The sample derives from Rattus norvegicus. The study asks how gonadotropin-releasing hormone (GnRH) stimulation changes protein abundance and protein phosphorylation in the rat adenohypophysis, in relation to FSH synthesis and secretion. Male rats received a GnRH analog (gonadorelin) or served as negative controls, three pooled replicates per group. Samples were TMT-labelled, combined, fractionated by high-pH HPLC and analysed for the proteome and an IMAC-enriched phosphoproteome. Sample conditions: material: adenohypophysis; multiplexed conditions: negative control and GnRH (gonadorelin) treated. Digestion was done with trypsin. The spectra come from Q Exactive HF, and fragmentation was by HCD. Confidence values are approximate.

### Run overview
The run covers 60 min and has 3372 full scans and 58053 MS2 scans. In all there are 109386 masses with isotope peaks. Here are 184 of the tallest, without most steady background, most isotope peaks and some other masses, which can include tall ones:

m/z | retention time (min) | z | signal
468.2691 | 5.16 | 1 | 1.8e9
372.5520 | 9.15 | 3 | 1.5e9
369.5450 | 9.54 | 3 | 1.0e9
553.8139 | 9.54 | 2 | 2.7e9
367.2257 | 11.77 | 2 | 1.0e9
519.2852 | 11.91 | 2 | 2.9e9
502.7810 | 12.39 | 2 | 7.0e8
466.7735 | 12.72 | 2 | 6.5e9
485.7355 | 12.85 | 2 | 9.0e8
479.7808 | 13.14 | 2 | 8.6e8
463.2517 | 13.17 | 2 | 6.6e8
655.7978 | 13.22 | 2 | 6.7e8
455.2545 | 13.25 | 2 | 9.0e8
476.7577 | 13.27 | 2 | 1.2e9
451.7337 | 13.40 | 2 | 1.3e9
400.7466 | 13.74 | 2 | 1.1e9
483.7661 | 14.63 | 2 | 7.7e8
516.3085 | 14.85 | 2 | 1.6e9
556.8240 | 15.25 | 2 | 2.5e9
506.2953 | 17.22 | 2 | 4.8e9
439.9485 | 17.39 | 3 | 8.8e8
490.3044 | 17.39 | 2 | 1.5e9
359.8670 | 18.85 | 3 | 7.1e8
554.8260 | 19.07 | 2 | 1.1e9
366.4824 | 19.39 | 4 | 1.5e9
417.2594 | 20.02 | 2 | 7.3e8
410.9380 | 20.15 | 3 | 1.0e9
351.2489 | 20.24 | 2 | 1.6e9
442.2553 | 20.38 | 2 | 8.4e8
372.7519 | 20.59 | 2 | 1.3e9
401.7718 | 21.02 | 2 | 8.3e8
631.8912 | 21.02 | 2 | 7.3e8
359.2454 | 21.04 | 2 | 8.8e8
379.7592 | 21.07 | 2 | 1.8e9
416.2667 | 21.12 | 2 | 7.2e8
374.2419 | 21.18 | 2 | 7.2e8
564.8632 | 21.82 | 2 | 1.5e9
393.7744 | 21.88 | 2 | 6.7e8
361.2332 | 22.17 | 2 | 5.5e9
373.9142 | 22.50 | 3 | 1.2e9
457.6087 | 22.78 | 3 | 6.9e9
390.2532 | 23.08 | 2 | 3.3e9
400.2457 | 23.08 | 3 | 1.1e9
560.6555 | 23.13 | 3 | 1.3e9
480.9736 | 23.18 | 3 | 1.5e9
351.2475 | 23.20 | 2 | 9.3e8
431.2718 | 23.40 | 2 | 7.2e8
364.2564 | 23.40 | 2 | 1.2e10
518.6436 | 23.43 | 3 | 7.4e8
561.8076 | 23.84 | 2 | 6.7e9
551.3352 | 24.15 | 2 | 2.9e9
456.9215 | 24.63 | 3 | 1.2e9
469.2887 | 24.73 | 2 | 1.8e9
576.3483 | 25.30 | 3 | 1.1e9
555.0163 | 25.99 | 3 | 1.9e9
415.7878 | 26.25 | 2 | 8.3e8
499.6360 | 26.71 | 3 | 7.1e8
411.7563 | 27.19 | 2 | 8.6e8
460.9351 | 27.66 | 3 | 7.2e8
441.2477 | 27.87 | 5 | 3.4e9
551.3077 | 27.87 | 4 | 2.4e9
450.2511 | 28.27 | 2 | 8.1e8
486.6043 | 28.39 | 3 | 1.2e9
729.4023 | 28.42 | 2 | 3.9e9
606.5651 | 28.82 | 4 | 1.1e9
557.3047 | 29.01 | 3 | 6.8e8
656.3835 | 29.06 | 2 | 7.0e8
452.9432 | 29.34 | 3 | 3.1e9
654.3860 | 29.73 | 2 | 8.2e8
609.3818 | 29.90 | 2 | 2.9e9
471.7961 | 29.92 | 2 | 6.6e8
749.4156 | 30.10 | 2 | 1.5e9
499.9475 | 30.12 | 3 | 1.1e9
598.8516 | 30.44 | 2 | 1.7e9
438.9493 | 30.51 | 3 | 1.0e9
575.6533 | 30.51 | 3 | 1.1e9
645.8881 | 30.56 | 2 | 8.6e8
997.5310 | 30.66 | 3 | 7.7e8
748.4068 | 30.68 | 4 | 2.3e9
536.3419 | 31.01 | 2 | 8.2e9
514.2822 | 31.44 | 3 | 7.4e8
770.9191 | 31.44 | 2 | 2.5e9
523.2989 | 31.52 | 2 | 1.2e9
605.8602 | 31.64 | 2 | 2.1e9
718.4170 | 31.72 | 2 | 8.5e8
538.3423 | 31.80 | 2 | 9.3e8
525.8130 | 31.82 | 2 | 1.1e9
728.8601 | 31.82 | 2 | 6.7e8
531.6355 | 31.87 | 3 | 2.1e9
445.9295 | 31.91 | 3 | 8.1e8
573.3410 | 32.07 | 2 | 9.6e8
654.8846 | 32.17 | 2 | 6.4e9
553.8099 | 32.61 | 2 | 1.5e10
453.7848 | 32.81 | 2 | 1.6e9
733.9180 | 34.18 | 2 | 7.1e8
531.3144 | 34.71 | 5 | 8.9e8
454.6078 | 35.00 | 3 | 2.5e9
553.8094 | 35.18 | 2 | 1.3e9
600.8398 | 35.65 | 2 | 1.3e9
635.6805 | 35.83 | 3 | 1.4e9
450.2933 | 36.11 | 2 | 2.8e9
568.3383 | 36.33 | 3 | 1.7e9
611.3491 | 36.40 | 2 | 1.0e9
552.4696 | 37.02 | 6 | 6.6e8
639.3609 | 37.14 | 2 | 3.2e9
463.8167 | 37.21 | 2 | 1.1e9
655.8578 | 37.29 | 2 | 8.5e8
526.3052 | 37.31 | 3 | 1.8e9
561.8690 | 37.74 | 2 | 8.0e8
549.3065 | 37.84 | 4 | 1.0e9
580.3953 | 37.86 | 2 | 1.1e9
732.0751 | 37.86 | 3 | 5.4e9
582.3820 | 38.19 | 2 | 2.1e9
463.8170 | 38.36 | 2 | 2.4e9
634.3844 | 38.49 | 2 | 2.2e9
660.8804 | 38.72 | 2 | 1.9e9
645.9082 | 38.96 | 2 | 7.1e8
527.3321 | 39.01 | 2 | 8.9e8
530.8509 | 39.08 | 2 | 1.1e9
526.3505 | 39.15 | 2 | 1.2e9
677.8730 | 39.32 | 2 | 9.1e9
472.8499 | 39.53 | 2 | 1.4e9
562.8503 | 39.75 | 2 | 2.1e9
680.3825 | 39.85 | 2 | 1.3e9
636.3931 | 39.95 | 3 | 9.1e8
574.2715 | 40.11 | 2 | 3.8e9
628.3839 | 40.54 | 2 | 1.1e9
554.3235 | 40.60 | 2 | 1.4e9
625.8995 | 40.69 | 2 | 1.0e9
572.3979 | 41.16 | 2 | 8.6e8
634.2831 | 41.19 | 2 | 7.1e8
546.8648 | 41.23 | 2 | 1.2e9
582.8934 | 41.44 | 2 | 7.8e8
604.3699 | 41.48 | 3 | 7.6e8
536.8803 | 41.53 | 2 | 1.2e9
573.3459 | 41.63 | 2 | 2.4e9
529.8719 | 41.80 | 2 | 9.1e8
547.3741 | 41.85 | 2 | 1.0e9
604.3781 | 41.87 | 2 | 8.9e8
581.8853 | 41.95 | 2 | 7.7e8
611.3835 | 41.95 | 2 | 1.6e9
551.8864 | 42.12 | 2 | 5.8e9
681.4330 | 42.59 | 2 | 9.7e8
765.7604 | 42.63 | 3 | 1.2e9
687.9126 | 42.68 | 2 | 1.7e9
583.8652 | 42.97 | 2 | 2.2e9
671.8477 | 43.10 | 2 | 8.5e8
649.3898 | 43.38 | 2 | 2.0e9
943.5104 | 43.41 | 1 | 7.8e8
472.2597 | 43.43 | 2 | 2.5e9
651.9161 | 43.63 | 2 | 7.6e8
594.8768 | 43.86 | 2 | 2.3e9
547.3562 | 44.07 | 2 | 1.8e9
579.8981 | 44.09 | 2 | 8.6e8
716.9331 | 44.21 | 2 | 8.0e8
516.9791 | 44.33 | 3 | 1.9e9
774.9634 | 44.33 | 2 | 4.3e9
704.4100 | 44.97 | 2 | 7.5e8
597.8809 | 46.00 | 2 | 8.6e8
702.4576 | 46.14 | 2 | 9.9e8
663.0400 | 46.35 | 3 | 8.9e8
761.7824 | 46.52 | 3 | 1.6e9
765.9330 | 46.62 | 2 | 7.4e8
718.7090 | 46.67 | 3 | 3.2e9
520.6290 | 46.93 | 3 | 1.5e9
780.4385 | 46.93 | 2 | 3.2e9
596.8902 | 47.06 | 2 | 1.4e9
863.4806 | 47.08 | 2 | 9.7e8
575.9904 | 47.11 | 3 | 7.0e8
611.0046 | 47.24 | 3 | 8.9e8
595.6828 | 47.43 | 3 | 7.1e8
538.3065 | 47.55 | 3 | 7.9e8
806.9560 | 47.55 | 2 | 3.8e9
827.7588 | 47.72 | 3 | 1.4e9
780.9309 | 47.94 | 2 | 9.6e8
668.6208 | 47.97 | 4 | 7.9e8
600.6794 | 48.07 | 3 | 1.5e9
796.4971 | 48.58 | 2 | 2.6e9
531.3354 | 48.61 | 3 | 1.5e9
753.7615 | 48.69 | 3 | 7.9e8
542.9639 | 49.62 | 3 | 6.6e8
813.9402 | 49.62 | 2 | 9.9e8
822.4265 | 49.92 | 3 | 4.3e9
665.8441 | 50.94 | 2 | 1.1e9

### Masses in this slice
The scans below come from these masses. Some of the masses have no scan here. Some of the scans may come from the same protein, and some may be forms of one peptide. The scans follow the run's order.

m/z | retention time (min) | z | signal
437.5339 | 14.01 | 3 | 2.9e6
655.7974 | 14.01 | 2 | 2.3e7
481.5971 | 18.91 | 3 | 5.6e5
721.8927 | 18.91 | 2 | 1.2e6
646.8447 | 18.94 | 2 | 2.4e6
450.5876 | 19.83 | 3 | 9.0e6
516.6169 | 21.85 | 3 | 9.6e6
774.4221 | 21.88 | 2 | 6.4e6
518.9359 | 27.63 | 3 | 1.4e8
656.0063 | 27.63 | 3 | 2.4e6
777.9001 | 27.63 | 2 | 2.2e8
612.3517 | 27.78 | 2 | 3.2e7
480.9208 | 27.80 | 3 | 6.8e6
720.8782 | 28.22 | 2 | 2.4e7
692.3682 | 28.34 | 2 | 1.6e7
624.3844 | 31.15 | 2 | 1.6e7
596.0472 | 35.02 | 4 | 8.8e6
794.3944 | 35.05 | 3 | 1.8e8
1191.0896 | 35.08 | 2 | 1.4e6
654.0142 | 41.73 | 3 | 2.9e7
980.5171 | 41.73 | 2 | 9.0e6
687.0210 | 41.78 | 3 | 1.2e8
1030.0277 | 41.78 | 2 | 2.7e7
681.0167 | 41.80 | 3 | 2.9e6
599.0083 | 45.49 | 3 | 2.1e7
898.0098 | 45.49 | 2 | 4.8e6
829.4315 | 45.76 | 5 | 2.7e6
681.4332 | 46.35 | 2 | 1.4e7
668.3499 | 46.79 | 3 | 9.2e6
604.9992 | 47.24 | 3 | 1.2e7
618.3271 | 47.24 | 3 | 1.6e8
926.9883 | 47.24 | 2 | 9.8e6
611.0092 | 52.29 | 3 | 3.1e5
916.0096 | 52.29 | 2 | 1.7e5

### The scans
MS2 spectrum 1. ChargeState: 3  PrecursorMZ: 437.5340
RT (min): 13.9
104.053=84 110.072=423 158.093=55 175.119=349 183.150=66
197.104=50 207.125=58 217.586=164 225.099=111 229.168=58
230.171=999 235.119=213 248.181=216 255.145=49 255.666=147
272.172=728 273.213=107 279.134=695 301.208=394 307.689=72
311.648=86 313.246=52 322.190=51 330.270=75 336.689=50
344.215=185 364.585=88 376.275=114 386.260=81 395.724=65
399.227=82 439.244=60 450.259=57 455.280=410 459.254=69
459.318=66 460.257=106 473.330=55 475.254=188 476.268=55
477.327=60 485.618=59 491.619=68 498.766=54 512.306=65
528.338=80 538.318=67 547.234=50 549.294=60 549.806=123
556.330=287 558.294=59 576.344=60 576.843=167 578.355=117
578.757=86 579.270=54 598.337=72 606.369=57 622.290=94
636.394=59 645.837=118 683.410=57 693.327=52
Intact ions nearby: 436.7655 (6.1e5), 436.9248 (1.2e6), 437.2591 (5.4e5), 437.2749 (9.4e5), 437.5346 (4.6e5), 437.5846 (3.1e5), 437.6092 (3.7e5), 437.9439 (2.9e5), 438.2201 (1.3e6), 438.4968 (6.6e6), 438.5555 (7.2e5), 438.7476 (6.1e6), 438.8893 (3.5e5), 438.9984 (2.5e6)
ID: [+229.1629]-NMM[+15.9949]AAC[+57.0215]DPR [98%]
Source protein: Tubulin beta-4B chain (Tubb4b, Q6P9T8) (or a close relative)
Ions assigned: 175.119: y1, 272.172: y2, 547.234: y4, 344.215: b1, 475.254: b2, 622.290: b3, 693.327: b4, 158.093: y1-NH3, 255.145: y2-NH3, 558.294: b3-CH4SO, 104.053: immonium M, 230.171: whole tag

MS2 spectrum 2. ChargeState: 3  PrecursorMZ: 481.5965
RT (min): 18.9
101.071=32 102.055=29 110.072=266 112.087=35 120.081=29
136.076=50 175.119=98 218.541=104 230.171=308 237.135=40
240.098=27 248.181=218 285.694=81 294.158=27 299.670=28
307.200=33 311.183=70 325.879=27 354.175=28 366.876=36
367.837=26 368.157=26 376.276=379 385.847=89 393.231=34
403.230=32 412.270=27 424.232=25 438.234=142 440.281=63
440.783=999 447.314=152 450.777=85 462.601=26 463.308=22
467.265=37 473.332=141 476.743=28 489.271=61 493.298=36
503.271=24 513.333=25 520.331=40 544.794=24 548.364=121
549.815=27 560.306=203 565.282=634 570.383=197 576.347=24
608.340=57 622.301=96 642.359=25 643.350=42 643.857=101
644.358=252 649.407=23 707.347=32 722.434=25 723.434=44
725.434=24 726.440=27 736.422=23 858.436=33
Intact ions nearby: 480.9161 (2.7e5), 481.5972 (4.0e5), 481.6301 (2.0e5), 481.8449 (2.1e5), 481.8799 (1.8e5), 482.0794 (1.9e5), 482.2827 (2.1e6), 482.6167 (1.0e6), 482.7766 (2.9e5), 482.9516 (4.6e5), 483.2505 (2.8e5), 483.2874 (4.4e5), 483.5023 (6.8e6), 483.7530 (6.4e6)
ID: [+229.1629]-MAGAM[+15.9949]STTAK[+229.1629] [99%]
Source protein: Similar to CGI-84 protein (Predicted) (Chmp2b, A6K4X0)
Ions assigned: 376.276: y1, 447.314: y2, 548.364: y3, 649.407: y4, 489.271: b3, 560.306: b4, 707.347: b5, 643.350: b5-CH4SO, 230.171: whole tag

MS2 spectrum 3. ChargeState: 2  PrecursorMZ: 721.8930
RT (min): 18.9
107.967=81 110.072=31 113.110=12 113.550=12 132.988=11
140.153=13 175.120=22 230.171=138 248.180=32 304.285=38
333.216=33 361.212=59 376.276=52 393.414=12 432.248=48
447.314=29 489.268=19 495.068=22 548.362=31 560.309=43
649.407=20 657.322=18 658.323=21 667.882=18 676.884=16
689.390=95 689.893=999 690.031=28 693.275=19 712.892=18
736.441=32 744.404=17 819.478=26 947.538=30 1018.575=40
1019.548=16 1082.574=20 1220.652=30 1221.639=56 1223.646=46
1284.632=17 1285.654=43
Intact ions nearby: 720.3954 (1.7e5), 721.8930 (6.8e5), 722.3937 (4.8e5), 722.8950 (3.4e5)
The same neutral mass as scan 2, in a different charge state and at about the same time. Recurring here: that scan's b3, b4, y1, y2, y3 and y4.
ID: [+229.1629]-MAGAM[+15.9949]STTAK[+229.1629] [99%]
Source protein: Similar to CGI-84 protein (Predicted) (Chmp2b, A6K4X0)
Ions assigned: 376.276: y1, 447.314: y2, 548.362: y3, 649.407: y4, 736.441: y5, 1082.574: y9, 361.212: b1, 432.248: b2, 489.268: b3, 560.309: b4, 819.478: y6-CH4SO, 947.538: y8-CH4SO, 1018.575: y9-CH4SO, 333.216: a1, 689.893: parent-CH4SO²⁺, 712.892: parent-H2O²⁺, 230.171: whole tag

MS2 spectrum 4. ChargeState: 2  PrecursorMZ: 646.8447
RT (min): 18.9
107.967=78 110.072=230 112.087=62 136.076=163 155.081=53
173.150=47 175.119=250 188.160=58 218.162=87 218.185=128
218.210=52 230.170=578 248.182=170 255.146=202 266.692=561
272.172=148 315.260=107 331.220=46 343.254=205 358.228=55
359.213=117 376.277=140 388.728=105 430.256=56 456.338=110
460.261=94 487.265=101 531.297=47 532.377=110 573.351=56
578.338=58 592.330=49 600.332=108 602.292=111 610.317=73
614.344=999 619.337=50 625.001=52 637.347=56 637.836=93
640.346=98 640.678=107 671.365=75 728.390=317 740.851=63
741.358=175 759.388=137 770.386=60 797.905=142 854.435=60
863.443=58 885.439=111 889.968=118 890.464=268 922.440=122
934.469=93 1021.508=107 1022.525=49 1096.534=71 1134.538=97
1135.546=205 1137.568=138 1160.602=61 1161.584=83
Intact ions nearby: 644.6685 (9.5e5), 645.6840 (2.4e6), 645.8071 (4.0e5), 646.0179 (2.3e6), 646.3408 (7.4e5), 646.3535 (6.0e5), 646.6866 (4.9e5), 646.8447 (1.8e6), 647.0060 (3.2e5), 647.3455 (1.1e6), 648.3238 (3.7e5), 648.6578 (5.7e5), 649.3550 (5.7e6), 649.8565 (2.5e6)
ID: [+229.1629]-EATGGNYVPR [99%]
Source protein: a variant or close relative of Tubulin beta-4B chain (Tubb4b, Q6P9T8)
Ions assigned: 175.119: y1, 272.172: y2, 863.443: y8, 934.469: y9, 359.213: b1, 430.256: b2, 531.297: b3, 759.388: b6, 922.440: b7, 1021.508: b8, 255.146: y2-NH3, 331.220: a1, 637.836: parent-H2O²⁺, 112.087: immonium R-NH3, 136.076: immonium Y, 230.170: whole tag

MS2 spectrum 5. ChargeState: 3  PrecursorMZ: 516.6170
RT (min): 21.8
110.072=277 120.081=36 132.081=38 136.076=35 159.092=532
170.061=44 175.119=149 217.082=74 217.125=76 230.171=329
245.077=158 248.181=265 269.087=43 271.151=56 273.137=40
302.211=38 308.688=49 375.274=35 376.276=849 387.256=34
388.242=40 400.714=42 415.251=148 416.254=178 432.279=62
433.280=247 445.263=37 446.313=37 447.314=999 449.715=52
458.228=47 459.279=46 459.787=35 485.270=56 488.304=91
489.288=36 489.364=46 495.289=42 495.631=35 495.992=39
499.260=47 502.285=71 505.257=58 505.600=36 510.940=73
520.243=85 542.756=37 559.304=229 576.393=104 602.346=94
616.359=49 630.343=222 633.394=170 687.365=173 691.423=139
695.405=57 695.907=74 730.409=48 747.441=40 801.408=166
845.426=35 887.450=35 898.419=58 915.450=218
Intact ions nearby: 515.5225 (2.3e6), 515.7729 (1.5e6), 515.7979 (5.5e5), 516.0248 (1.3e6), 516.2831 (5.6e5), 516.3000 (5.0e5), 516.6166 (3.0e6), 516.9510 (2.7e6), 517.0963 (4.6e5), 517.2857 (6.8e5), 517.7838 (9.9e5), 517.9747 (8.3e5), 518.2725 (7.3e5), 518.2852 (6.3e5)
ID: [+229.1629]-GQSGAGNNWAK[+229.1629] [99%]
Source protein: Tubulin beta-4B chain (Tubb4b, Q6P9T8) (or a close relative)
Ions assigned: 376.276: y1, 447.314: y2, 633.394: y3, 747.441: y4, 415.251: b2, 502.285: b3, 559.304: b4, 630.343: b5, 687.365: b6, 801.408: b7, 915.450: b8, 308.688: y3-NH3²⁺, 730.409: y4-NH3, 898.419: b8-NH3, 387.256: a2, 602.346: a5, 887.450: a8, 510.940: parent-NH3³⁺, 159.092: immonium W, 230.171: whole tag

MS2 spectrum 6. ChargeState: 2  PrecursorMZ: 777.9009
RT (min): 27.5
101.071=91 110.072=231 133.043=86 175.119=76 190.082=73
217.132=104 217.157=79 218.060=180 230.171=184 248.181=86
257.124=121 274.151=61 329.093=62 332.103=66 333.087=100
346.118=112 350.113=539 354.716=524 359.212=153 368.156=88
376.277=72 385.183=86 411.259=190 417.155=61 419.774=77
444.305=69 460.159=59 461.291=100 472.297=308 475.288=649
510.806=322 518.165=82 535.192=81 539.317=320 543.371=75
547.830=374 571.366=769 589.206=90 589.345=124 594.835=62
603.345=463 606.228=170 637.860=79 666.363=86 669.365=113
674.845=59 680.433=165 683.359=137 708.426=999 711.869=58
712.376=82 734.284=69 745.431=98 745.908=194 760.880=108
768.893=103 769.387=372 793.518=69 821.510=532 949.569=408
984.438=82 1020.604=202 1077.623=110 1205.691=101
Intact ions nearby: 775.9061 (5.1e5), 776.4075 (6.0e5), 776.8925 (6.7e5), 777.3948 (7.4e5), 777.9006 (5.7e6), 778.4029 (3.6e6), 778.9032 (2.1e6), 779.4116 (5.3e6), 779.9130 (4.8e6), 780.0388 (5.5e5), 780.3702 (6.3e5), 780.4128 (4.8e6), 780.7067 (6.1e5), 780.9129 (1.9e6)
ID: [+229.1629]-EIVHIQAGQC[+57.0215]GN [50%] / [+229.1629]-EIVHLQAGQC[+57.0215]GN [50%]
The I/L forms fit the peaks equally well.
Source protein: Tubulin beta-4B chain (Tubb4b, Q6P9T8) (or a close relative)
Ions assigned (first sequence): 190.082: y2, 350.113: y3, 535.192: y5, 606.228: y6, 734.284: y7, 984.438: y9, 359.212: b1, 472.297: b2, 571.366: b3, 708.426: b4, 821.510: b5, 949.569: b6, 475.288: b6²⁺, 1020.604: b7, 510.806: b7²⁺, 1077.623: b8, 539.317: b8²⁺, 1205.691: b9, 603.345: b9²⁺, 683.359: b10²⁺, 711.869: b11²⁺, 332.103: y3-H2O, 333.087: y3-NH3, 460.159: y4-H2O, 518.165: y5-NH3, 589.206: y6-NH3, 594.835: b9-NH3²⁺, 674.845: b10-NH3²⁺, 444.305: a2, 543.371: a3, 680.433: a4, 793.518: a5, 768.893: parent-H2O²⁺, 769.387: parent-NH3²⁺, 218.060: int C[+57.0215]G, 257.124: int QAG, 346.118: int GQC[+57.0215], 385.183: int QAGQ, 417.155: int AGQC[+57.0215], 101.071: immonium Q, 110.072: immonium H, 133.043: immonium C(cam), 230.171: whole tag, 712.376: b11²⁺ 13C

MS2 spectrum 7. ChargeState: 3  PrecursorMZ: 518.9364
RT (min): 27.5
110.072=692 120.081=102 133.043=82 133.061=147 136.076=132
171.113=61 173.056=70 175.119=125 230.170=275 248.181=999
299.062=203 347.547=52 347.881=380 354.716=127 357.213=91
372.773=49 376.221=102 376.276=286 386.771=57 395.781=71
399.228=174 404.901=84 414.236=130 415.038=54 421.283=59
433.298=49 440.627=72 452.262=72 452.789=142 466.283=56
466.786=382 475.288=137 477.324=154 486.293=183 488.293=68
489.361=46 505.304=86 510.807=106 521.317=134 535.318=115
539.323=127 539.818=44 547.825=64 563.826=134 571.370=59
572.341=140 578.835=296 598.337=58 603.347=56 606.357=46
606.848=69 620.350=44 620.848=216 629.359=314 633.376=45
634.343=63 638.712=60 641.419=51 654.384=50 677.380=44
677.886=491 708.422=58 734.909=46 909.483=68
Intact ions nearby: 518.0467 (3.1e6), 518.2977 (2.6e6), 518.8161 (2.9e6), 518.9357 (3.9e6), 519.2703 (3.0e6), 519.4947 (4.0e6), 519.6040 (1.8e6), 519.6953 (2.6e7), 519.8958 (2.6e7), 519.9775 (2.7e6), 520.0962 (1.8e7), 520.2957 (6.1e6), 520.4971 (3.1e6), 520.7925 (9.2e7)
ID: [+229.1629]-EIVHIQAGQC[+57.0215]GN [35%] / [+229.1629]-EIVHLQAGQC[+57.0215]GN [35%] / something else [30%]
The I/L forms fit the peaks equally well.
Source protein: Tubulin beta-4B chain (Tubb4b, Q6P9T8) (or a close relative), if the peptide is right
Ions assigned (first sequence): 133.061: y1, 571.370: b3, 708.422: b4, 354.716: b4²⁺, 475.288: b6²⁺, 510.807: b7²⁺, 539.323: b8²⁺, 603.347: b9²⁺, 173.056: y2-NH3, 466.283: b6-H2O²⁺, 110.072: immonium H, 133.043: immonium C(cam), 230.170: whole tag

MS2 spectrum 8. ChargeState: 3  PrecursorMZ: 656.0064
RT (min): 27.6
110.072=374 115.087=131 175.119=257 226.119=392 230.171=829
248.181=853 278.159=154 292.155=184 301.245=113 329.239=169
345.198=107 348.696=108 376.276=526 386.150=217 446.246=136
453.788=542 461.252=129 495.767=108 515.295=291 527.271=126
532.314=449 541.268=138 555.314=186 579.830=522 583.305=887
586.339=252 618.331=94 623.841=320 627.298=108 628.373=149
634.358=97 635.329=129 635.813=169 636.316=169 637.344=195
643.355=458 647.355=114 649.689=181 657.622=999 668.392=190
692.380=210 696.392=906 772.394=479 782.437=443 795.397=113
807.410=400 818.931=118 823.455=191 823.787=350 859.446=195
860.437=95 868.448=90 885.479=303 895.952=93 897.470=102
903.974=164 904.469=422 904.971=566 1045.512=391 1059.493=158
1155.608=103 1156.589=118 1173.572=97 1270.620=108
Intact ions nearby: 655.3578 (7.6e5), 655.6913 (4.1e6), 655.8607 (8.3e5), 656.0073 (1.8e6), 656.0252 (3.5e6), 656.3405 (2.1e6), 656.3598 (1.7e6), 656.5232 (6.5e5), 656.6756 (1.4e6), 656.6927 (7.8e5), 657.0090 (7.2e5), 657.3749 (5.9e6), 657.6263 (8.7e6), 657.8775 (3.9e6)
ID: [+229.1629]-DTHLPQC[+57.0215]LEGAPATAR [99%]
Source protein: ubiquitinyl hydrolase 1 (Usp36, A0A0G2K033)
Ions assigned: 175.119: y1, 515.295: y5, 586.339: y6, 643.355: y7, 772.394: y8, 885.479: y9, 1045.512: y10, 1173.572: y11, 1270.620: y12, 635.813: y12²⁺, 345.198: b1, 446.246: b2, 583.305: b3, 292.155: b3²⁺, 696.392: b4, 348.696: b4²⁺, 461.252: b6²⁺, 541.268: b7²⁺, 868.448: y9-NH3, 627.298: y12-NH3²⁺, 904.469: b6-NH3, 555.314: a3, 668.392: a4, 226.119: int GAP, 386.150: int PQC[+57.0215], 110.072: immonium H, 230.171: whole tag, 636.316: y12²⁺ 13C

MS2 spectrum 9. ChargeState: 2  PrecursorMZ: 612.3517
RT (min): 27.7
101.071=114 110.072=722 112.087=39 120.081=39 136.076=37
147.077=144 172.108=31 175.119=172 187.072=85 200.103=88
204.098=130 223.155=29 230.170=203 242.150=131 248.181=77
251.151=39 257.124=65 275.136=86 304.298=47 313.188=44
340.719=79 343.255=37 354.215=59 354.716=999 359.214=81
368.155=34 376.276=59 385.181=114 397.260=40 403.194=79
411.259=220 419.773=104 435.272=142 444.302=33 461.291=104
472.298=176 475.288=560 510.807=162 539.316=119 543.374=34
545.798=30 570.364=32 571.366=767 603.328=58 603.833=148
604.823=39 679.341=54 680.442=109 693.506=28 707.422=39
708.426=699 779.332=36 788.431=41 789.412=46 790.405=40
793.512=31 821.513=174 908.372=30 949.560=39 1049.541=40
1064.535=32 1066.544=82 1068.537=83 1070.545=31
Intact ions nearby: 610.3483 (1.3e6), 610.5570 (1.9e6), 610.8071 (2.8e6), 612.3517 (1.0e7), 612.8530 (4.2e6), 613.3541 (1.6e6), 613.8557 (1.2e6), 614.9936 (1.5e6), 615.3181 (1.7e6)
ID: [+229.1629]-EIVHIQAGQ [50%] / [+229.1629]-EIVHLQAGQ [50%]
The I/L forms fit the peaks equally well.
Source protein: Tubulin beta-4B chain (Tubb4b, Q6P9T8) (or a close relative)
Ions assigned (first sequence): 147.077: y1, 204.098: y2, 275.136: y3, 403.194: y4, 359.214: b1, 472.298: b2, 571.366: b3, 708.426: b4, 354.716: b4²⁺, 821.513: b5, 411.259: b5²⁺, 949.560: b6, 475.288: b6²⁺, 510.807: b7²⁺, 539.316: b8²⁺, 187.072: y2-NH3, 257.124: y3-H2O, 385.181: y4-H2O, 444.302: a2, 543.374: a3, 793.512: a5, 603.833: parent-NH3²⁺, 172.108: int QA-CO, 200.103: int QA, 223.155: int HI-CO, 242.150: int IQ, 251.151: int HI, 313.188: int IQA, 101.071: immonium Q, 110.072: immonium H, 230.170: whole tag

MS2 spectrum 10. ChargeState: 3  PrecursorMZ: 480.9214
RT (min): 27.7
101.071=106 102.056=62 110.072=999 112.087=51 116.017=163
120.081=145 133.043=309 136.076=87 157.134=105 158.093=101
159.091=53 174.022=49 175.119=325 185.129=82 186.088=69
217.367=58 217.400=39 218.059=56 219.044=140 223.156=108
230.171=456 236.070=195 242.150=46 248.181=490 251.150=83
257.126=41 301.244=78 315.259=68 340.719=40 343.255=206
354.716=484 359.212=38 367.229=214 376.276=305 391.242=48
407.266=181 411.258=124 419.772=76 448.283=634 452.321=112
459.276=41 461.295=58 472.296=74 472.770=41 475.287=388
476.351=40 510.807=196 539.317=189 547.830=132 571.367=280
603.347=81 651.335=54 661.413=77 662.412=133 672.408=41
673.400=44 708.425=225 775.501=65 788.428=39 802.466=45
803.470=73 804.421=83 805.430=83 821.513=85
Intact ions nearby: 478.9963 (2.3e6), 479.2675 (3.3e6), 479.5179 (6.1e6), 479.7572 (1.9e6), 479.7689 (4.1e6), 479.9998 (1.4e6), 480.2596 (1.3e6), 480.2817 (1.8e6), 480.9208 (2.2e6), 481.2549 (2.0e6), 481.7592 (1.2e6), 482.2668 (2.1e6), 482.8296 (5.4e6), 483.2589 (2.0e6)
ID: [+229.1629]-EIVHIQAGQC[+57.0215]G [50%] / [+229.1629]-EIVHLQAGQC[+57.0215]G [50%]
The I/L forms fit the peaks equally well.
Source protein: Tubulin beta-4B chain (Tubb4b, Q6P9T8) (or a close relative)
Ions assigned (first sequence): 236.070: y2, 359.212: b1, 472.296: b2, 571.367: b3, 708.425: b4, 354.716: b4²⁺, 821.513: b5, 411.258: b5²⁺, 475.287: b6²⁺, 510.807: b7²⁺, 539.317: b8²⁺, 603.347: b9²⁺, 218.059: y2-H2O, 257.126: int QAG, 101.071: immonium Q, 102.056: immonium E, 110.072: immonium H, 133.043: immonium C(cam), 230.171: whole tag

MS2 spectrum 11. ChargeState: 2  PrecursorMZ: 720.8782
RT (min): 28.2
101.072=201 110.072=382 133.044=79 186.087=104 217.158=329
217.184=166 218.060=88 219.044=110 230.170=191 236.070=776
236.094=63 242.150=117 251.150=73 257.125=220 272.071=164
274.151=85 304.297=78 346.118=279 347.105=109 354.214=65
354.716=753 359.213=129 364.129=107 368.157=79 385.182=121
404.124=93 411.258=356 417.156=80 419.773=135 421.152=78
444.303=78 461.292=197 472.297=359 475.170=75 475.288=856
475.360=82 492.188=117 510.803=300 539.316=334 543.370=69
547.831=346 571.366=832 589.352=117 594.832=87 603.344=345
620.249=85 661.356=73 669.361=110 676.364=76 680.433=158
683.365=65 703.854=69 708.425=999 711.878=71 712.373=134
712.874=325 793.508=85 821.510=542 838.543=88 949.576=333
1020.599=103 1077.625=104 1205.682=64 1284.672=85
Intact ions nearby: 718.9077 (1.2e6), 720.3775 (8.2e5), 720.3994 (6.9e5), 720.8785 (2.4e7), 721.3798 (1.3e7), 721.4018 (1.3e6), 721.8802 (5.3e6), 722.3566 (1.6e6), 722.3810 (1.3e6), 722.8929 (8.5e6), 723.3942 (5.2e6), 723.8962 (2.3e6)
ID: [+229.1629]-EIVHIQAGQC[+57.0215]G [50%] / [+229.1629]-EIVHLQAGQC[+57.0215]G [50%]
The I/L forms fit the peaks equally well.
Source protein: Tubulin beta-4B chain (Tubb4b, Q6P9T8) (or a close relative)
Ions assigned (first sequence): 236.070: y2, 364.129: y3, 421.152: y4, 492.188: y5, 620.249: y6, 359.213: b1, 472.297: b2, 571.366: b3, 708.425: b4, 821.510: b5, 411.258: b5²⁺, 949.576: b6, 475.288: b6²⁺, 1020.599: b7, 510.803: b7²⁺, 1077.625: b8, 539.316: b8²⁺, 1205.682: b9, 603.344: b9²⁺, 683.365: b10²⁺, 218.060: y2-H2O, 346.118: y3-H2O, 347.105: y3-NH3, 404.124: y4-NH3, 594.832: b9-NH3²⁺, 444.303: a2, 543.370: a3, 680.433: a4, 711.878: parent-H2O²⁺, 186.087: int GQ, 242.150: int IQ, 251.150: int HI, 257.125: int QAG, 385.182: int QAGQ, 417.156: int AGQC[+57.0215], 101.072: immonium Q, 110.072: immonium H, 133.044: immonium C(cam), 230.170: whole tag

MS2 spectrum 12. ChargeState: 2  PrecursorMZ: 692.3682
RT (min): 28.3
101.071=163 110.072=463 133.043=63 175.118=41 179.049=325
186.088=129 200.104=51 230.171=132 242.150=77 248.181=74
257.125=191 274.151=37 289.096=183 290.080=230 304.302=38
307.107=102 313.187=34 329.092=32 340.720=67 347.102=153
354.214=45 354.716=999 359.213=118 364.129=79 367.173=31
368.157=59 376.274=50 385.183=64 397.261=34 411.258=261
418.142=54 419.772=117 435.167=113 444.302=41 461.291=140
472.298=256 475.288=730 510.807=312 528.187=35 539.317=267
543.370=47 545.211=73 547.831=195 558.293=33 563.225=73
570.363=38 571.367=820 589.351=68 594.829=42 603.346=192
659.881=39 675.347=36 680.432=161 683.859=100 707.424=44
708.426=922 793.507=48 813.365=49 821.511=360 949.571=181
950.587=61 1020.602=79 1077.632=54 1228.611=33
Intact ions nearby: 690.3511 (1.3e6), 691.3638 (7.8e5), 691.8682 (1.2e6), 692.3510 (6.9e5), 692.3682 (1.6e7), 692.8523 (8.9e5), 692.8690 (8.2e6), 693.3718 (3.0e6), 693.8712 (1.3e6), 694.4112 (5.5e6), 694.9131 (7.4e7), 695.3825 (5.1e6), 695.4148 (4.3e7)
ID: [+229.1629]-EIVHIQAGQC[+57.0215] [50%] / [+229.1629]-EIVHLQAGQC[+57.0215] [50%]
The I/L forms fit the peaks equally well.
Source protein: Tubulin beta-4B chain (Tubb4b, Q6P9T8) (or a close relative)
Ions assigned (first sequence): 179.049: y1, 307.107: y2, 364.129: y3, 435.167: y4, 563.225: y5, 813.365: y7, 359.213: b1, 472.298: b2, 571.367: b3, 708.426: b4, 821.511: b5, 411.258: b5²⁺, 949.571: b6, 475.288: b6²⁺, 1020.602: b7, 510.807: b7²⁺, 1077.632: b8, 539.317: b8²⁺, 603.346: b9²⁺, 289.096: y2-H2O, 290.080: y2-NH3, 347.102: y3-NH3, 418.142: y4-NH3, 594.829: b9-NH3²⁺, 444.302: a2, 543.370: a3, 680.432: a4, 683.859: parent-NH3²⁺, 186.088: int GQ, 200.104: int QA, 242.150: int IQ, 257.125: int QAG, 313.187: int IQA, 385.183: int QAGQ, 101.071: immonium Q, 110.072: immonium H, 133.043: immonium C(cam), 230.171: whole tag

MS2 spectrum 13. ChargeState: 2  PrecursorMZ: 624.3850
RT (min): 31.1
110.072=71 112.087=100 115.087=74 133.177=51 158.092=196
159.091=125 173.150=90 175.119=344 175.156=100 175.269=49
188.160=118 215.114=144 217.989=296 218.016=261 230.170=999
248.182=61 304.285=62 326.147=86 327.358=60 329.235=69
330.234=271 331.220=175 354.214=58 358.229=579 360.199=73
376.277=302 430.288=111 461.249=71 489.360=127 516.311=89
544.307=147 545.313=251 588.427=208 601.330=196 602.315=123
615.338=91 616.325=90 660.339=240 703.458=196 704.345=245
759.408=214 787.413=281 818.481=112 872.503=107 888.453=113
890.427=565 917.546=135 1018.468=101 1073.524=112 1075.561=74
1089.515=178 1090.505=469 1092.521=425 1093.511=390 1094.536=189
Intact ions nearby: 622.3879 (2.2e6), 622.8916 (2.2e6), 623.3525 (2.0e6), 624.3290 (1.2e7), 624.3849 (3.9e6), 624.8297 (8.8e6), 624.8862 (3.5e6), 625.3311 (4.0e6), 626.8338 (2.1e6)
ID: [+229.1629]-TVDDVIK[+229.1629] [99%]
Source protein: Similar to CGI-84 protein (Predicted) (Chmp2b, A6K4X0)
Ions assigned: 376.277: y1, 489.360: y2, 588.427: y3, 703.458: y4, 818.481: y5, 917.546: y6, 331.220: b1, 430.288: b2, 545.313: b3, 660.339: b4, 759.408: b5, 872.503: b6, 230.170: whole tag

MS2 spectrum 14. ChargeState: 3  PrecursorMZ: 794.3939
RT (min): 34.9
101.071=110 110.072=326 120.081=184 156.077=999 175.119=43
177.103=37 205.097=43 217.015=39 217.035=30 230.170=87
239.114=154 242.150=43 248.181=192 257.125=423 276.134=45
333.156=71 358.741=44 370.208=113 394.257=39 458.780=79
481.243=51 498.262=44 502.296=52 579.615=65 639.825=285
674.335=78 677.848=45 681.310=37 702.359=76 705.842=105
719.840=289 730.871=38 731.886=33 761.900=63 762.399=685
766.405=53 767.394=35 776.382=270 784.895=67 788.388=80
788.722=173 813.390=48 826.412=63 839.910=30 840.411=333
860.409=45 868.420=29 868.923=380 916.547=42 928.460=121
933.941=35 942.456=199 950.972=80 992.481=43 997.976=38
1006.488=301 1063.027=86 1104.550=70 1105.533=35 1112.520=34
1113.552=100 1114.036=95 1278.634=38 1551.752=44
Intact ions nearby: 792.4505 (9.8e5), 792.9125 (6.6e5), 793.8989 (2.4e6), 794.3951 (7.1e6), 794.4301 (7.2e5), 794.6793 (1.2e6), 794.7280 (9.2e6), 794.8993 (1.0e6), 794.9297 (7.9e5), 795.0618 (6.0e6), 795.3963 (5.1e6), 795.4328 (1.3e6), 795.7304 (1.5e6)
ID: [+229.1629]-K[+229.1629]EAESC[+57.0215]DC[+57.0215]LQGFQLTH [99%]
Source protein: Tubulin beta-4B chain (Tubb4b, Q6P9T8) (or a close relative)
Ions assigned: 156.077: y1, 257.125: y2, 370.208: y3, 498.262: y4, 702.359: y6, 358.741: b2²⁺, 394.257: b3²⁺, 916.547: b4, 458.780: b4²⁺, 502.296: b5²⁺, 1278.634: b7, 639.825: b7²⁺, 719.840: b8²⁺, 1551.752: b9, 776.382: b9²⁺, 840.411: b10²⁺, 868.923: b11²⁺, 942.456: b12²⁺, 1006.488: b13²⁺, 1063.027: b14²⁺, 1113.552: b15²⁺, 239.114: y2-H2O, 481.243: y4-NH3, 813.390: y7-NH3, 860.409: b11-NH3²⁺, 933.941: b12-NH3²⁺, 997.976: b13-NH3²⁺, 1104.550: b15-H2O²⁺, 788.388: parent-H2O³⁺, 788.722: parent-NH3³⁺, 177.103: int GF-CO, 205.097: int GF, 242.150: int LQ, 276.134: int FQ, 333.156: int QGF, 101.071: immonium Q, 110.072: immonium H, 120.081: immonium F, 230.170: whole tag

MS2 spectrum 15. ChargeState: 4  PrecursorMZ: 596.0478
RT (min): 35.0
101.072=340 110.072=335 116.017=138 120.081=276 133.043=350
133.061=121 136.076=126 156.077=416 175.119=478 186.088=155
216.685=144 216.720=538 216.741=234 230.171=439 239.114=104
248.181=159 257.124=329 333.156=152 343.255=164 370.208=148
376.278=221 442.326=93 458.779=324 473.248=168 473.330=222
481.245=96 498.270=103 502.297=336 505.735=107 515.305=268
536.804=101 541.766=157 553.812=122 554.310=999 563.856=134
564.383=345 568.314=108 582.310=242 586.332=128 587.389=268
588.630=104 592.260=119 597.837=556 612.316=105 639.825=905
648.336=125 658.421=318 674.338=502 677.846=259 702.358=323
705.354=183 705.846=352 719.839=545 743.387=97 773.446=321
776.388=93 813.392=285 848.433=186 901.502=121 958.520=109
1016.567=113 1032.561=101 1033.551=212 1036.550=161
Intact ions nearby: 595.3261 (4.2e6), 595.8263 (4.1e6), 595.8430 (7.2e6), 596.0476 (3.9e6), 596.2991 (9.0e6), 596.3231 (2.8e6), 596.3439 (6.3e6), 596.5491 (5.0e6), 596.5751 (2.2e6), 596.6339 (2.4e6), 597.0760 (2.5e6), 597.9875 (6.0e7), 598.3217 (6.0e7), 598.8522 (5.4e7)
Same neutral mass as scan 14, in a different charge state and at about the same time. Shared peaks include that scan's b7²⁺, b8²⁺, b9²⁺, y1, y2, y3, y4 and y6.
ID: [+229.1629]-K[+229.1629]EAESC[+57.0215]DC[+57.0215]LQGFQLTH [99%]
Source protein: Tubulin beta-4B chain (Tubb4b, Q6P9T8) (or a close relative)
Ions assigned: 156.077: y1, 257.124: y2, 370.208: y3, 498.270: y4, 702.358: y6, 458.779: b4²⁺, 502.297: b5²⁺, 582.310: b6²⁺, 639.825: b7²⁺, 719.839: b8²⁺, 776.388: b9²⁺, 239.114: y2-H2O, 481.245: y4-NH3, 813.392: y7-NH3, 333.156: int QGF, 101.072: immonium Q, 110.072: immonium H, 120.081: immonium F, 133.043: immonium C(cam), 230.171: whole tag

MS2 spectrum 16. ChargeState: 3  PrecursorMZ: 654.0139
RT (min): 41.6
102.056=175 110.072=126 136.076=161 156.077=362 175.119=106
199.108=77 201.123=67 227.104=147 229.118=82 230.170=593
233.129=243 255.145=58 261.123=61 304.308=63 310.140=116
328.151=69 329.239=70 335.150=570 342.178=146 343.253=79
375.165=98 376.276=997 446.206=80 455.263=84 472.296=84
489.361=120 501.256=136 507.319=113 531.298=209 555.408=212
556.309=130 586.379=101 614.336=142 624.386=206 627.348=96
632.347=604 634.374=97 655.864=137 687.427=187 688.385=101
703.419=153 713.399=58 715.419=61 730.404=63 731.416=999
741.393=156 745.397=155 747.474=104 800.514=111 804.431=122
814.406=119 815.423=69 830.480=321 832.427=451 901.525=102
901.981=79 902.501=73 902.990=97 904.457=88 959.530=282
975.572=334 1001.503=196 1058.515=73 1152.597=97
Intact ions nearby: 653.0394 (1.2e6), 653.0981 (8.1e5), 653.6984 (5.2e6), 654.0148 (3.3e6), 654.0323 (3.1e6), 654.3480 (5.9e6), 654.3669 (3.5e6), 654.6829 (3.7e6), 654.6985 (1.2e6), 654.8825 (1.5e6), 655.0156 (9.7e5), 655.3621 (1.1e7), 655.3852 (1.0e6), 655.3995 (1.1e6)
ID: [+229.1629]-VSDTVVEPYNATLSVH [99%]
Source protein: Tubulin beta-4B chain (Tubb4b, Q6P9T8) (or a close relative)
Ions assigned: 156.077: y1, 255.145: y2, 342.178: y3, 455.263: y4, 556.309: y5, 627.348: y6, 741.393: y7, 904.457: y8, 1001.503: y9, 501.256: y9²⁺, 329.239: b1, 531.298: b3, 632.347: b4, 731.416: b5, 830.480: b6, 959.530: b7, 614.336: b4-H2O, 713.399: b5-H2O, 703.419: a5, 375.165: int PYN, 446.206: int PYNA, 102.056: immonium E, 110.072: immonium H, 136.076: immonium Y, 230.170: whole tag

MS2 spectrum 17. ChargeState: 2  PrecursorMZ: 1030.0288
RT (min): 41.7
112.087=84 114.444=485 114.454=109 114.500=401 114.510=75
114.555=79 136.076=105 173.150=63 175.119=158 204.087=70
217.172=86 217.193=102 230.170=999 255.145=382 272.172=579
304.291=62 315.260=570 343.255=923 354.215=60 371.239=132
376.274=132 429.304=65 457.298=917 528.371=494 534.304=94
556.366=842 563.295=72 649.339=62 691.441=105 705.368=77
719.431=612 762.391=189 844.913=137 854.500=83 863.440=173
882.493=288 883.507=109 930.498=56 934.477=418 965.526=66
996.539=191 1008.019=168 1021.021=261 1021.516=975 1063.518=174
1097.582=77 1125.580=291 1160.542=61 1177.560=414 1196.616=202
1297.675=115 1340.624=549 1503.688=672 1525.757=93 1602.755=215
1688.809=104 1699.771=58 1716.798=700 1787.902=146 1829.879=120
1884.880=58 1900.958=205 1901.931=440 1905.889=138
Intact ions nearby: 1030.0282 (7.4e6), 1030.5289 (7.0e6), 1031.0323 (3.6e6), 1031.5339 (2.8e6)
Compared with scan 4, this peptide measures about 766.37 Da heavier. Shared peaks include that scan's y1, y2, y8 and y9. Shifted by that mass: that scan's b1 to 1125.580 (b7 here), b2 to 1196.616 (b8 here), b3 to 1297.675 (b9 here), b6 to 1525.757 (b12 here), b7 to 1688.809 (b13 here).
ID: [+229.1629]-INVYYNEATGGNYVPR [99%]
Source protein: a variant or close relative of Tubulin beta-4B chain (Tubb4b, Q6P9T8)
Ions assigned: 175.119: y1, 272.172: y2, 371.239: y3, 534.304: y4, 705.368: y6, 762.391: y7, 863.440: y8, 934.477: y9, 1063.518: y10, 1177.560: y11, 1340.624: y12, 1503.688: y13, 1602.755: y14, 1716.798: y15, 343.255: b1, 457.298: b2, 556.366: b3, 719.431: b4, 882.493: b5, 996.539: b6, 1125.580: b7, 1196.616: b8, 1297.675: b9, 1525.757: b12, 1688.809: b13, 255.145: y2-NH3, 354.215: y3-NH3, 1160.542: y11-NH3, 1699.771: y15-NH3, 315.260: a1, 429.304: a2, 528.371: a3, 854.500: a5, 1097.582: a7, 1021.021: parent-H2O²⁺, 1021.516: parent-NH3²⁺, 112.087: immonium R-NH3, 136.076: immonium Y, 230.170: whole tag

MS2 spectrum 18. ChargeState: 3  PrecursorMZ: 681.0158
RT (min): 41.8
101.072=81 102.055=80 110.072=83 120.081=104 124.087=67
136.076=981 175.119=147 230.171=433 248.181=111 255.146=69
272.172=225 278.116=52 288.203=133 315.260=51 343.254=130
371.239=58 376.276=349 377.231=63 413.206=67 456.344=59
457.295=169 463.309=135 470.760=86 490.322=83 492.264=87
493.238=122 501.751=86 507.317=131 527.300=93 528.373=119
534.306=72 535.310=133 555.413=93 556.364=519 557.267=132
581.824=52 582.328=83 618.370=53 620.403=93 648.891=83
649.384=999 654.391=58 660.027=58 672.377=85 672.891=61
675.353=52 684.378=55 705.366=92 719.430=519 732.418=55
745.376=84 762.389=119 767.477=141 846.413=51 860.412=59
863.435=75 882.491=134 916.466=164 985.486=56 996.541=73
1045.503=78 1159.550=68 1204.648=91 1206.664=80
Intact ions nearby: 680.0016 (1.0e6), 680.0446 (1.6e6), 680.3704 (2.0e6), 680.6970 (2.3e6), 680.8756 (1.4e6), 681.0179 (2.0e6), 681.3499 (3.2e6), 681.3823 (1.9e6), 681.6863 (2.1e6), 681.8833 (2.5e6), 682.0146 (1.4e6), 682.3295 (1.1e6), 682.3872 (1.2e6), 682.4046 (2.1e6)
ID: [+229.1629]-INVYYNE[-18.0106]ATGGNYVPR [35%] / [+229.1629]-INVYYNEAT[-18.0106]GGNYVPR [20%] / something else [45%]
Localization is not certain.
Source protein: a variant or close relative of Tubulin beta-4B chain (Tubb4b, Q6P9T8), if the peptide is right
Ions assigned (first sequence): 175.119: y1, 272.172: y2, 371.239: y3, 534.306: y4, 705.366: y6, 762.389: y7, 863.435: y8, 1045.503: y10, 1159.550: y11, 343.254: b1, 457.295: b2, 556.364: b3, 719.430: b4, 882.491: b5, 996.541: b6, 255.146: y2-NH3, 846.413: y8-NH3, 916.466: y9-H2O, 315.260: a1, 528.373: a3, 278.116: int YN, 136.076: immonium Y, 230.171: whole tag

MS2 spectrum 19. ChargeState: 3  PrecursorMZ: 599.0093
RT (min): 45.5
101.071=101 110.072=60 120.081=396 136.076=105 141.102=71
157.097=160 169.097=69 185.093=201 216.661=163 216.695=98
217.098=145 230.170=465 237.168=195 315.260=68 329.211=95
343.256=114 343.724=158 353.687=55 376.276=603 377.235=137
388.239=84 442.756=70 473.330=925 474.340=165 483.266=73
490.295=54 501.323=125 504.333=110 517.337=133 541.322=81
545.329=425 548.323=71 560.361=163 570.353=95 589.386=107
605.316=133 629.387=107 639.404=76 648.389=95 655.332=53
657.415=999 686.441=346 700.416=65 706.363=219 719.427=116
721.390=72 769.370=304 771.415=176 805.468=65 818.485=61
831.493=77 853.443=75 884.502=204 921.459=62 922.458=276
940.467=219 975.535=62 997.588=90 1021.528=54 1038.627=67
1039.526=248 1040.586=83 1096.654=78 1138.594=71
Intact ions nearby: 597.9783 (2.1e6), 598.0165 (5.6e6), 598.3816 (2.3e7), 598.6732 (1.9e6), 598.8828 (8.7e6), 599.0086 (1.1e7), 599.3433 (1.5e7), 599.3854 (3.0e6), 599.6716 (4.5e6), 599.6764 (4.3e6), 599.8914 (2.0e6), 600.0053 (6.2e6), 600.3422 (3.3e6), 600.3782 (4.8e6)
ID: [+229.1629]-IM[+15.9949]N[+0.9840]TFSVVPSPK[+229.1629] [99%]
Source protein: Tubulin beta-4B chain (Tubb4b, Q6P9T8) (or a close relative)
Ions assigned: 376.276: y1, 473.330: y2, 237.168: y2²⁺, 560.361: y3, 657.415: y4, 329.211: y4²⁺, 545.329: y8²⁺, 343.256: b1, 490.295: b2, 605.316: b3, 706.363: b4, 853.443: b5, 940.467: b6, 1039.526: b7, 1138.594: b8, 639.404: y4-H2O, 541.322: b3-CH4SO, 922.458: b6-H2O, 975.535: b7-CH4SO, 1021.528: b7-H2O, 315.260: a1, 157.097: int PS-CO, 185.093: int PS, 120.081: immonium F, 230.170: whole tag

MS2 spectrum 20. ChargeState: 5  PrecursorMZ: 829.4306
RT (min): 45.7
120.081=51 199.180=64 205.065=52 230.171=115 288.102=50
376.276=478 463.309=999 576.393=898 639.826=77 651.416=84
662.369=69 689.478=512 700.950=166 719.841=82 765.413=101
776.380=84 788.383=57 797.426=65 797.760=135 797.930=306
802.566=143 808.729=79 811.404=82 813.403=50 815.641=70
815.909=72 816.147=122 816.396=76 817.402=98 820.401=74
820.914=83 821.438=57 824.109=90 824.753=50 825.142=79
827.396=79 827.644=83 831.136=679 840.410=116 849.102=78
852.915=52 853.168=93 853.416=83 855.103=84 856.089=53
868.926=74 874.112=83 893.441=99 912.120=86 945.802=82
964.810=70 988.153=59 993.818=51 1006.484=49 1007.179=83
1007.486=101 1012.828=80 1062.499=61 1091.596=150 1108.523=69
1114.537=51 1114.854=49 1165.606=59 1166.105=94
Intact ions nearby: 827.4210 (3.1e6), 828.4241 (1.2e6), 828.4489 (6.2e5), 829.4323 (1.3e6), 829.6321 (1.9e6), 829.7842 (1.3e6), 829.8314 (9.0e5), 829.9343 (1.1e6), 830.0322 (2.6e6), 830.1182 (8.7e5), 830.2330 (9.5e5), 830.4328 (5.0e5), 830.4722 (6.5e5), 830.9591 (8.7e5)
ID: no reliable match

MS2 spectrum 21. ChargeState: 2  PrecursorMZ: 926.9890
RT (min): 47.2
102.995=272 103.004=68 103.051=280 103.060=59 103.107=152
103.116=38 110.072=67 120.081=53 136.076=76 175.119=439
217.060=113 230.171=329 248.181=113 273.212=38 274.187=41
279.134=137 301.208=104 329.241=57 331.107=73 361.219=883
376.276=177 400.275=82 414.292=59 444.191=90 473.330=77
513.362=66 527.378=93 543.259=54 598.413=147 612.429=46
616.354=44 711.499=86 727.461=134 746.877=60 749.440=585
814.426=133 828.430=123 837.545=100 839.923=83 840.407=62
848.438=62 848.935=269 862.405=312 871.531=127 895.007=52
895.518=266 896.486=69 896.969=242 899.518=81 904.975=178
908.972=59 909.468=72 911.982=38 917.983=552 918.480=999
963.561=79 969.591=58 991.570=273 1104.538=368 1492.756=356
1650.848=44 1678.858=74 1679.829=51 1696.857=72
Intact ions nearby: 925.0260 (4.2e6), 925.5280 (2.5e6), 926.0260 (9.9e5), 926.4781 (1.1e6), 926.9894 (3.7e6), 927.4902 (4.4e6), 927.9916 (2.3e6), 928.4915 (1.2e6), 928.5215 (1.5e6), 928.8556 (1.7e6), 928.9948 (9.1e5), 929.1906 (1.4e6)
ID: [+229.1629]-AVLVDLEPGTMDSVR and a sodium ion in place of a proton (+21.982 Da), position not fixed by the fragments [90%]
Source protein: Tubulin beta-4B chain (Tubb4b, Q6P9T8)
Ions assigned: 175.119: y1, 274.187: y2, 361.219: y3, 862.405: y8, 1104.538: y10, 301.208: b1, 400.275: b2, 513.362: b3, 612.429: b4, 749.440: b5, 991.570: b7, 1492.756: b12, 1678.858: b14, 273.212: a1, 917.983: parent-H2O²⁺, 918.480: parent-NH3²⁺, 230.171: whole tag

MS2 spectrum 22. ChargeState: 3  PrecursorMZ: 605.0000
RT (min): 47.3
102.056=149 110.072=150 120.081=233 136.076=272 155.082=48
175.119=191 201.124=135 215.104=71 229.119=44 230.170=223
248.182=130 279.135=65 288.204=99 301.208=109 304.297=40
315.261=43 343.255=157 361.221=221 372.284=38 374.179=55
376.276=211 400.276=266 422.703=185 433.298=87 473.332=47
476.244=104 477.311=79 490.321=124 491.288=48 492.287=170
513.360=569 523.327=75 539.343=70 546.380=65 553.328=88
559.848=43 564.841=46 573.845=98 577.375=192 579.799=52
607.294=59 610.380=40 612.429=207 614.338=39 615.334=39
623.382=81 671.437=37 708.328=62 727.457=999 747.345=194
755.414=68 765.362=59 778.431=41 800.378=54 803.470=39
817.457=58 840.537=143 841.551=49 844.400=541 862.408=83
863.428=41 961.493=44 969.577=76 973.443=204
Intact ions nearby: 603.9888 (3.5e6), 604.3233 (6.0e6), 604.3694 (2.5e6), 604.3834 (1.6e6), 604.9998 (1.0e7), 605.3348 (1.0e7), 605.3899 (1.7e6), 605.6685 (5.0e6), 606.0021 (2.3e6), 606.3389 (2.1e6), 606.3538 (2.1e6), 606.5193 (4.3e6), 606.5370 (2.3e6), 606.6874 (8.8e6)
ID: not identified

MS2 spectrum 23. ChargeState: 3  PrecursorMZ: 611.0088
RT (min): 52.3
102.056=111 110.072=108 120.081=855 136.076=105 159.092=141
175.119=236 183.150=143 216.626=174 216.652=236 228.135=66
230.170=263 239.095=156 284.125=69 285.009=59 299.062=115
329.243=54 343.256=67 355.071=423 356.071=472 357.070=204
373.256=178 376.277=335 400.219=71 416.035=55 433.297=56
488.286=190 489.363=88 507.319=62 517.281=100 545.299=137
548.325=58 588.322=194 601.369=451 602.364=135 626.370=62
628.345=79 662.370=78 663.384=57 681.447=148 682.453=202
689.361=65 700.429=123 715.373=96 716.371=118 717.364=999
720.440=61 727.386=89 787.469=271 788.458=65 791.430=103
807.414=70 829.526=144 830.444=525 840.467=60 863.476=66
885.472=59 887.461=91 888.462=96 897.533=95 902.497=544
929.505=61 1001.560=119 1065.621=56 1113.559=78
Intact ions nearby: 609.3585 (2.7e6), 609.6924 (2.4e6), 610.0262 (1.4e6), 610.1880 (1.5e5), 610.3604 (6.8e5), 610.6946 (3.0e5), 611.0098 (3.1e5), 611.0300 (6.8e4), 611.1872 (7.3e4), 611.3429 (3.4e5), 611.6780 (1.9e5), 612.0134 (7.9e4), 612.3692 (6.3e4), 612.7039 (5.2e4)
ID: [+229.1629]-TEGAELVDSVLDVVR [99%]
Source protein: Tubulin beta-4B chain (Tubb4b, Q6P9T8) (or a close relative)
Ions assigned: 175.119: y1, 373.256: y3, 488.286: y4, 601.369: y5, 700.429: y6, 787.469: y7, 902.497: y8, 1001.560: y9, 517.281: b3, 588.322: b4, 717.364: b5, 830.444: b6, 929.505: b7, 885.472: y8-NH3, 1113.559: b9-H2O, 102.056: immonium E, 230.170: whole tag

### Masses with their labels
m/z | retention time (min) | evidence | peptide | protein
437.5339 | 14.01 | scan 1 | [+229.1629]-NMM[+15.9949]AAC[+57.0215]DPR | Tubb4b (or a close relative)
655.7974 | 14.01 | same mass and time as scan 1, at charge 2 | [+229.1629]-NMM[+15.9949]AAC[+57.0215]DPR | Tubb4b (or a close relative)
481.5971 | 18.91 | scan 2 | [+229.1629]-MAGAM[+15.9949]STTAK[+229.1629] | Chmp2b
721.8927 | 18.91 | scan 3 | [+229.1629]-MAGAM[+15.9949]STTAK[+229.1629] | Chmp2b
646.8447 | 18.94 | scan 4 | [+229.1629]-EATGGNYVPR | a variant or close relative of Tubb4b
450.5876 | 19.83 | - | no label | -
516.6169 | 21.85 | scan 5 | [+229.1629]-GQSGAGNNWAK[+229.1629] | Tubb4b (or a close relative)
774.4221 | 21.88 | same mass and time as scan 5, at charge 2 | [+229.1629]-GQSGAGNNWAK[+229.1629] | Tubb4b (or a close relative)
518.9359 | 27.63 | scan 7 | [+229.1629]-EIVHIQAGQC[+57.0215]GN (only a guess) | Tubb4b (or a close relative), if the peptide is right
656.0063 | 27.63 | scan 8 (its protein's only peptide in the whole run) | [+229.1629]-DTHLPQC[+57.0215]LEGAPATAR | Usp36 (rests on one peptide)
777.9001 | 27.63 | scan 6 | [+229.1629]-EIVHIQAGQC[+57.0215]GN (I or L uncertain) | Tubb4b (or a close relative)
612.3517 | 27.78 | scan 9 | [+229.1629]-EIVHIQAGQ (I or L uncertain) | Tubb4b (or a close relative)
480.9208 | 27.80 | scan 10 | [+229.1629]-EIVHIQAGQC[+57.0215]G (I or L uncertain) | Tubb4b (or a close relative)
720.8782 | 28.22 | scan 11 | [+229.1629]-EIVHIQAGQC[+57.0215]G (I or L uncertain) | Tubb4b (or a close relative)
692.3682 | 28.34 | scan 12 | [+229.1629]-EIVHIQAGQC[+57.0215] (I or L uncertain) | Tubb4b (or a close relative)
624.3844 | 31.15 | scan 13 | [+229.1629]-TVDDVIK[+229.1629] | Chmp2b
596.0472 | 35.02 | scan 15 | [+229.1629]-K[+229.1629]EAESC[+57.0215]DC[+57.0215]LQGFQLTH | Tubb4b (or a close relative)
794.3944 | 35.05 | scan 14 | [+229.1629]-K[+229.1629]EAESC[+57.0215]DC[+57.0215]LQGFQLTH | Tubb4b (or a close relative)
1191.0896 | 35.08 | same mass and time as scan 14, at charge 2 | [+229.1629]-K[+229.1629]EAESC[+57.0215]DC[+57.0215]LQGFQLTH | Tubb4b (or a close relative)
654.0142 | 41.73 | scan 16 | [+229.1629]-VSDTVVEPYNATLSVH | Tubb4b (or a close relative)
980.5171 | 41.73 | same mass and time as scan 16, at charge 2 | [+229.1629]-VSDTVVEPYNATLSVH | Tubb4b (or a close relative)
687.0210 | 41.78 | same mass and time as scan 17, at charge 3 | [+229.1629]-INVYYNEATGGNYVPR | a variant or close relative of Tubb4b
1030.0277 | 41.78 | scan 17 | [+229.1629]-INVYYNEATGGNYVPR | a variant or close relative of Tubb4b
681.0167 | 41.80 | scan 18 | [+229.1629]-INVYYNE[-18.0106]ATGGNYVPR (only a guess) | a variant or close relative of Tubb4b, if the peptide is right
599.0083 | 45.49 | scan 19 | [+229.1629]-IM[+15.9949]N[+0.9840]TFSVVPSPK[+229.1629] | Tubb4b (or a close relative)
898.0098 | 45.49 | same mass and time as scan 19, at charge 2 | [+229.1629]-IM[+15.9949]N[+0.9840]TFSVVPSPK[+229.1629] | Tubb4b (or a close relative)
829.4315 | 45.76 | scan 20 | no label | -
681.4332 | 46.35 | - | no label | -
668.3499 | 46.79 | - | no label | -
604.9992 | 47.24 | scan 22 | no label | -
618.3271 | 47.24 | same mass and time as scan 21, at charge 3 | [+229.1629]-AVLVDLEPGTMDSVR with a sodium ion in place of a proton (+21.982 Da) (unlocalised) | Tubb4b
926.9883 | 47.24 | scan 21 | [+229.1629]-AVLVDLEPGTMDSVR and a sodium ion in place of a proton (+21.982 Da), position not fixed by the fragments | Tubb4b
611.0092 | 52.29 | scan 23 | [+229.1629]-TEGAELVDSVLDVVR | Tubb4b (or a close relative)
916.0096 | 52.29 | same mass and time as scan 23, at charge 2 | [+229.1629]-TEGAELVDSVLDVVR | Tubb4b (or a close relative)

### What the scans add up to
- Scans 1, 4, 5, 6, 9, 10, 11, 12, 14, 15, 16, 17, 19, 21 and 23: 13 peptides of Tubulin beta-4B chain (Tubb4b, Q6P9T8) or of its close relatives. Scans 7 and 18 may belong here too.
- Scans 2, 3 and 13: 2 peptides of Similar to CGI-84 protein (Predicted) (Chmp2b, A6K4X0). These scans cover residues 9-15 and 98-107 of its 213 residues.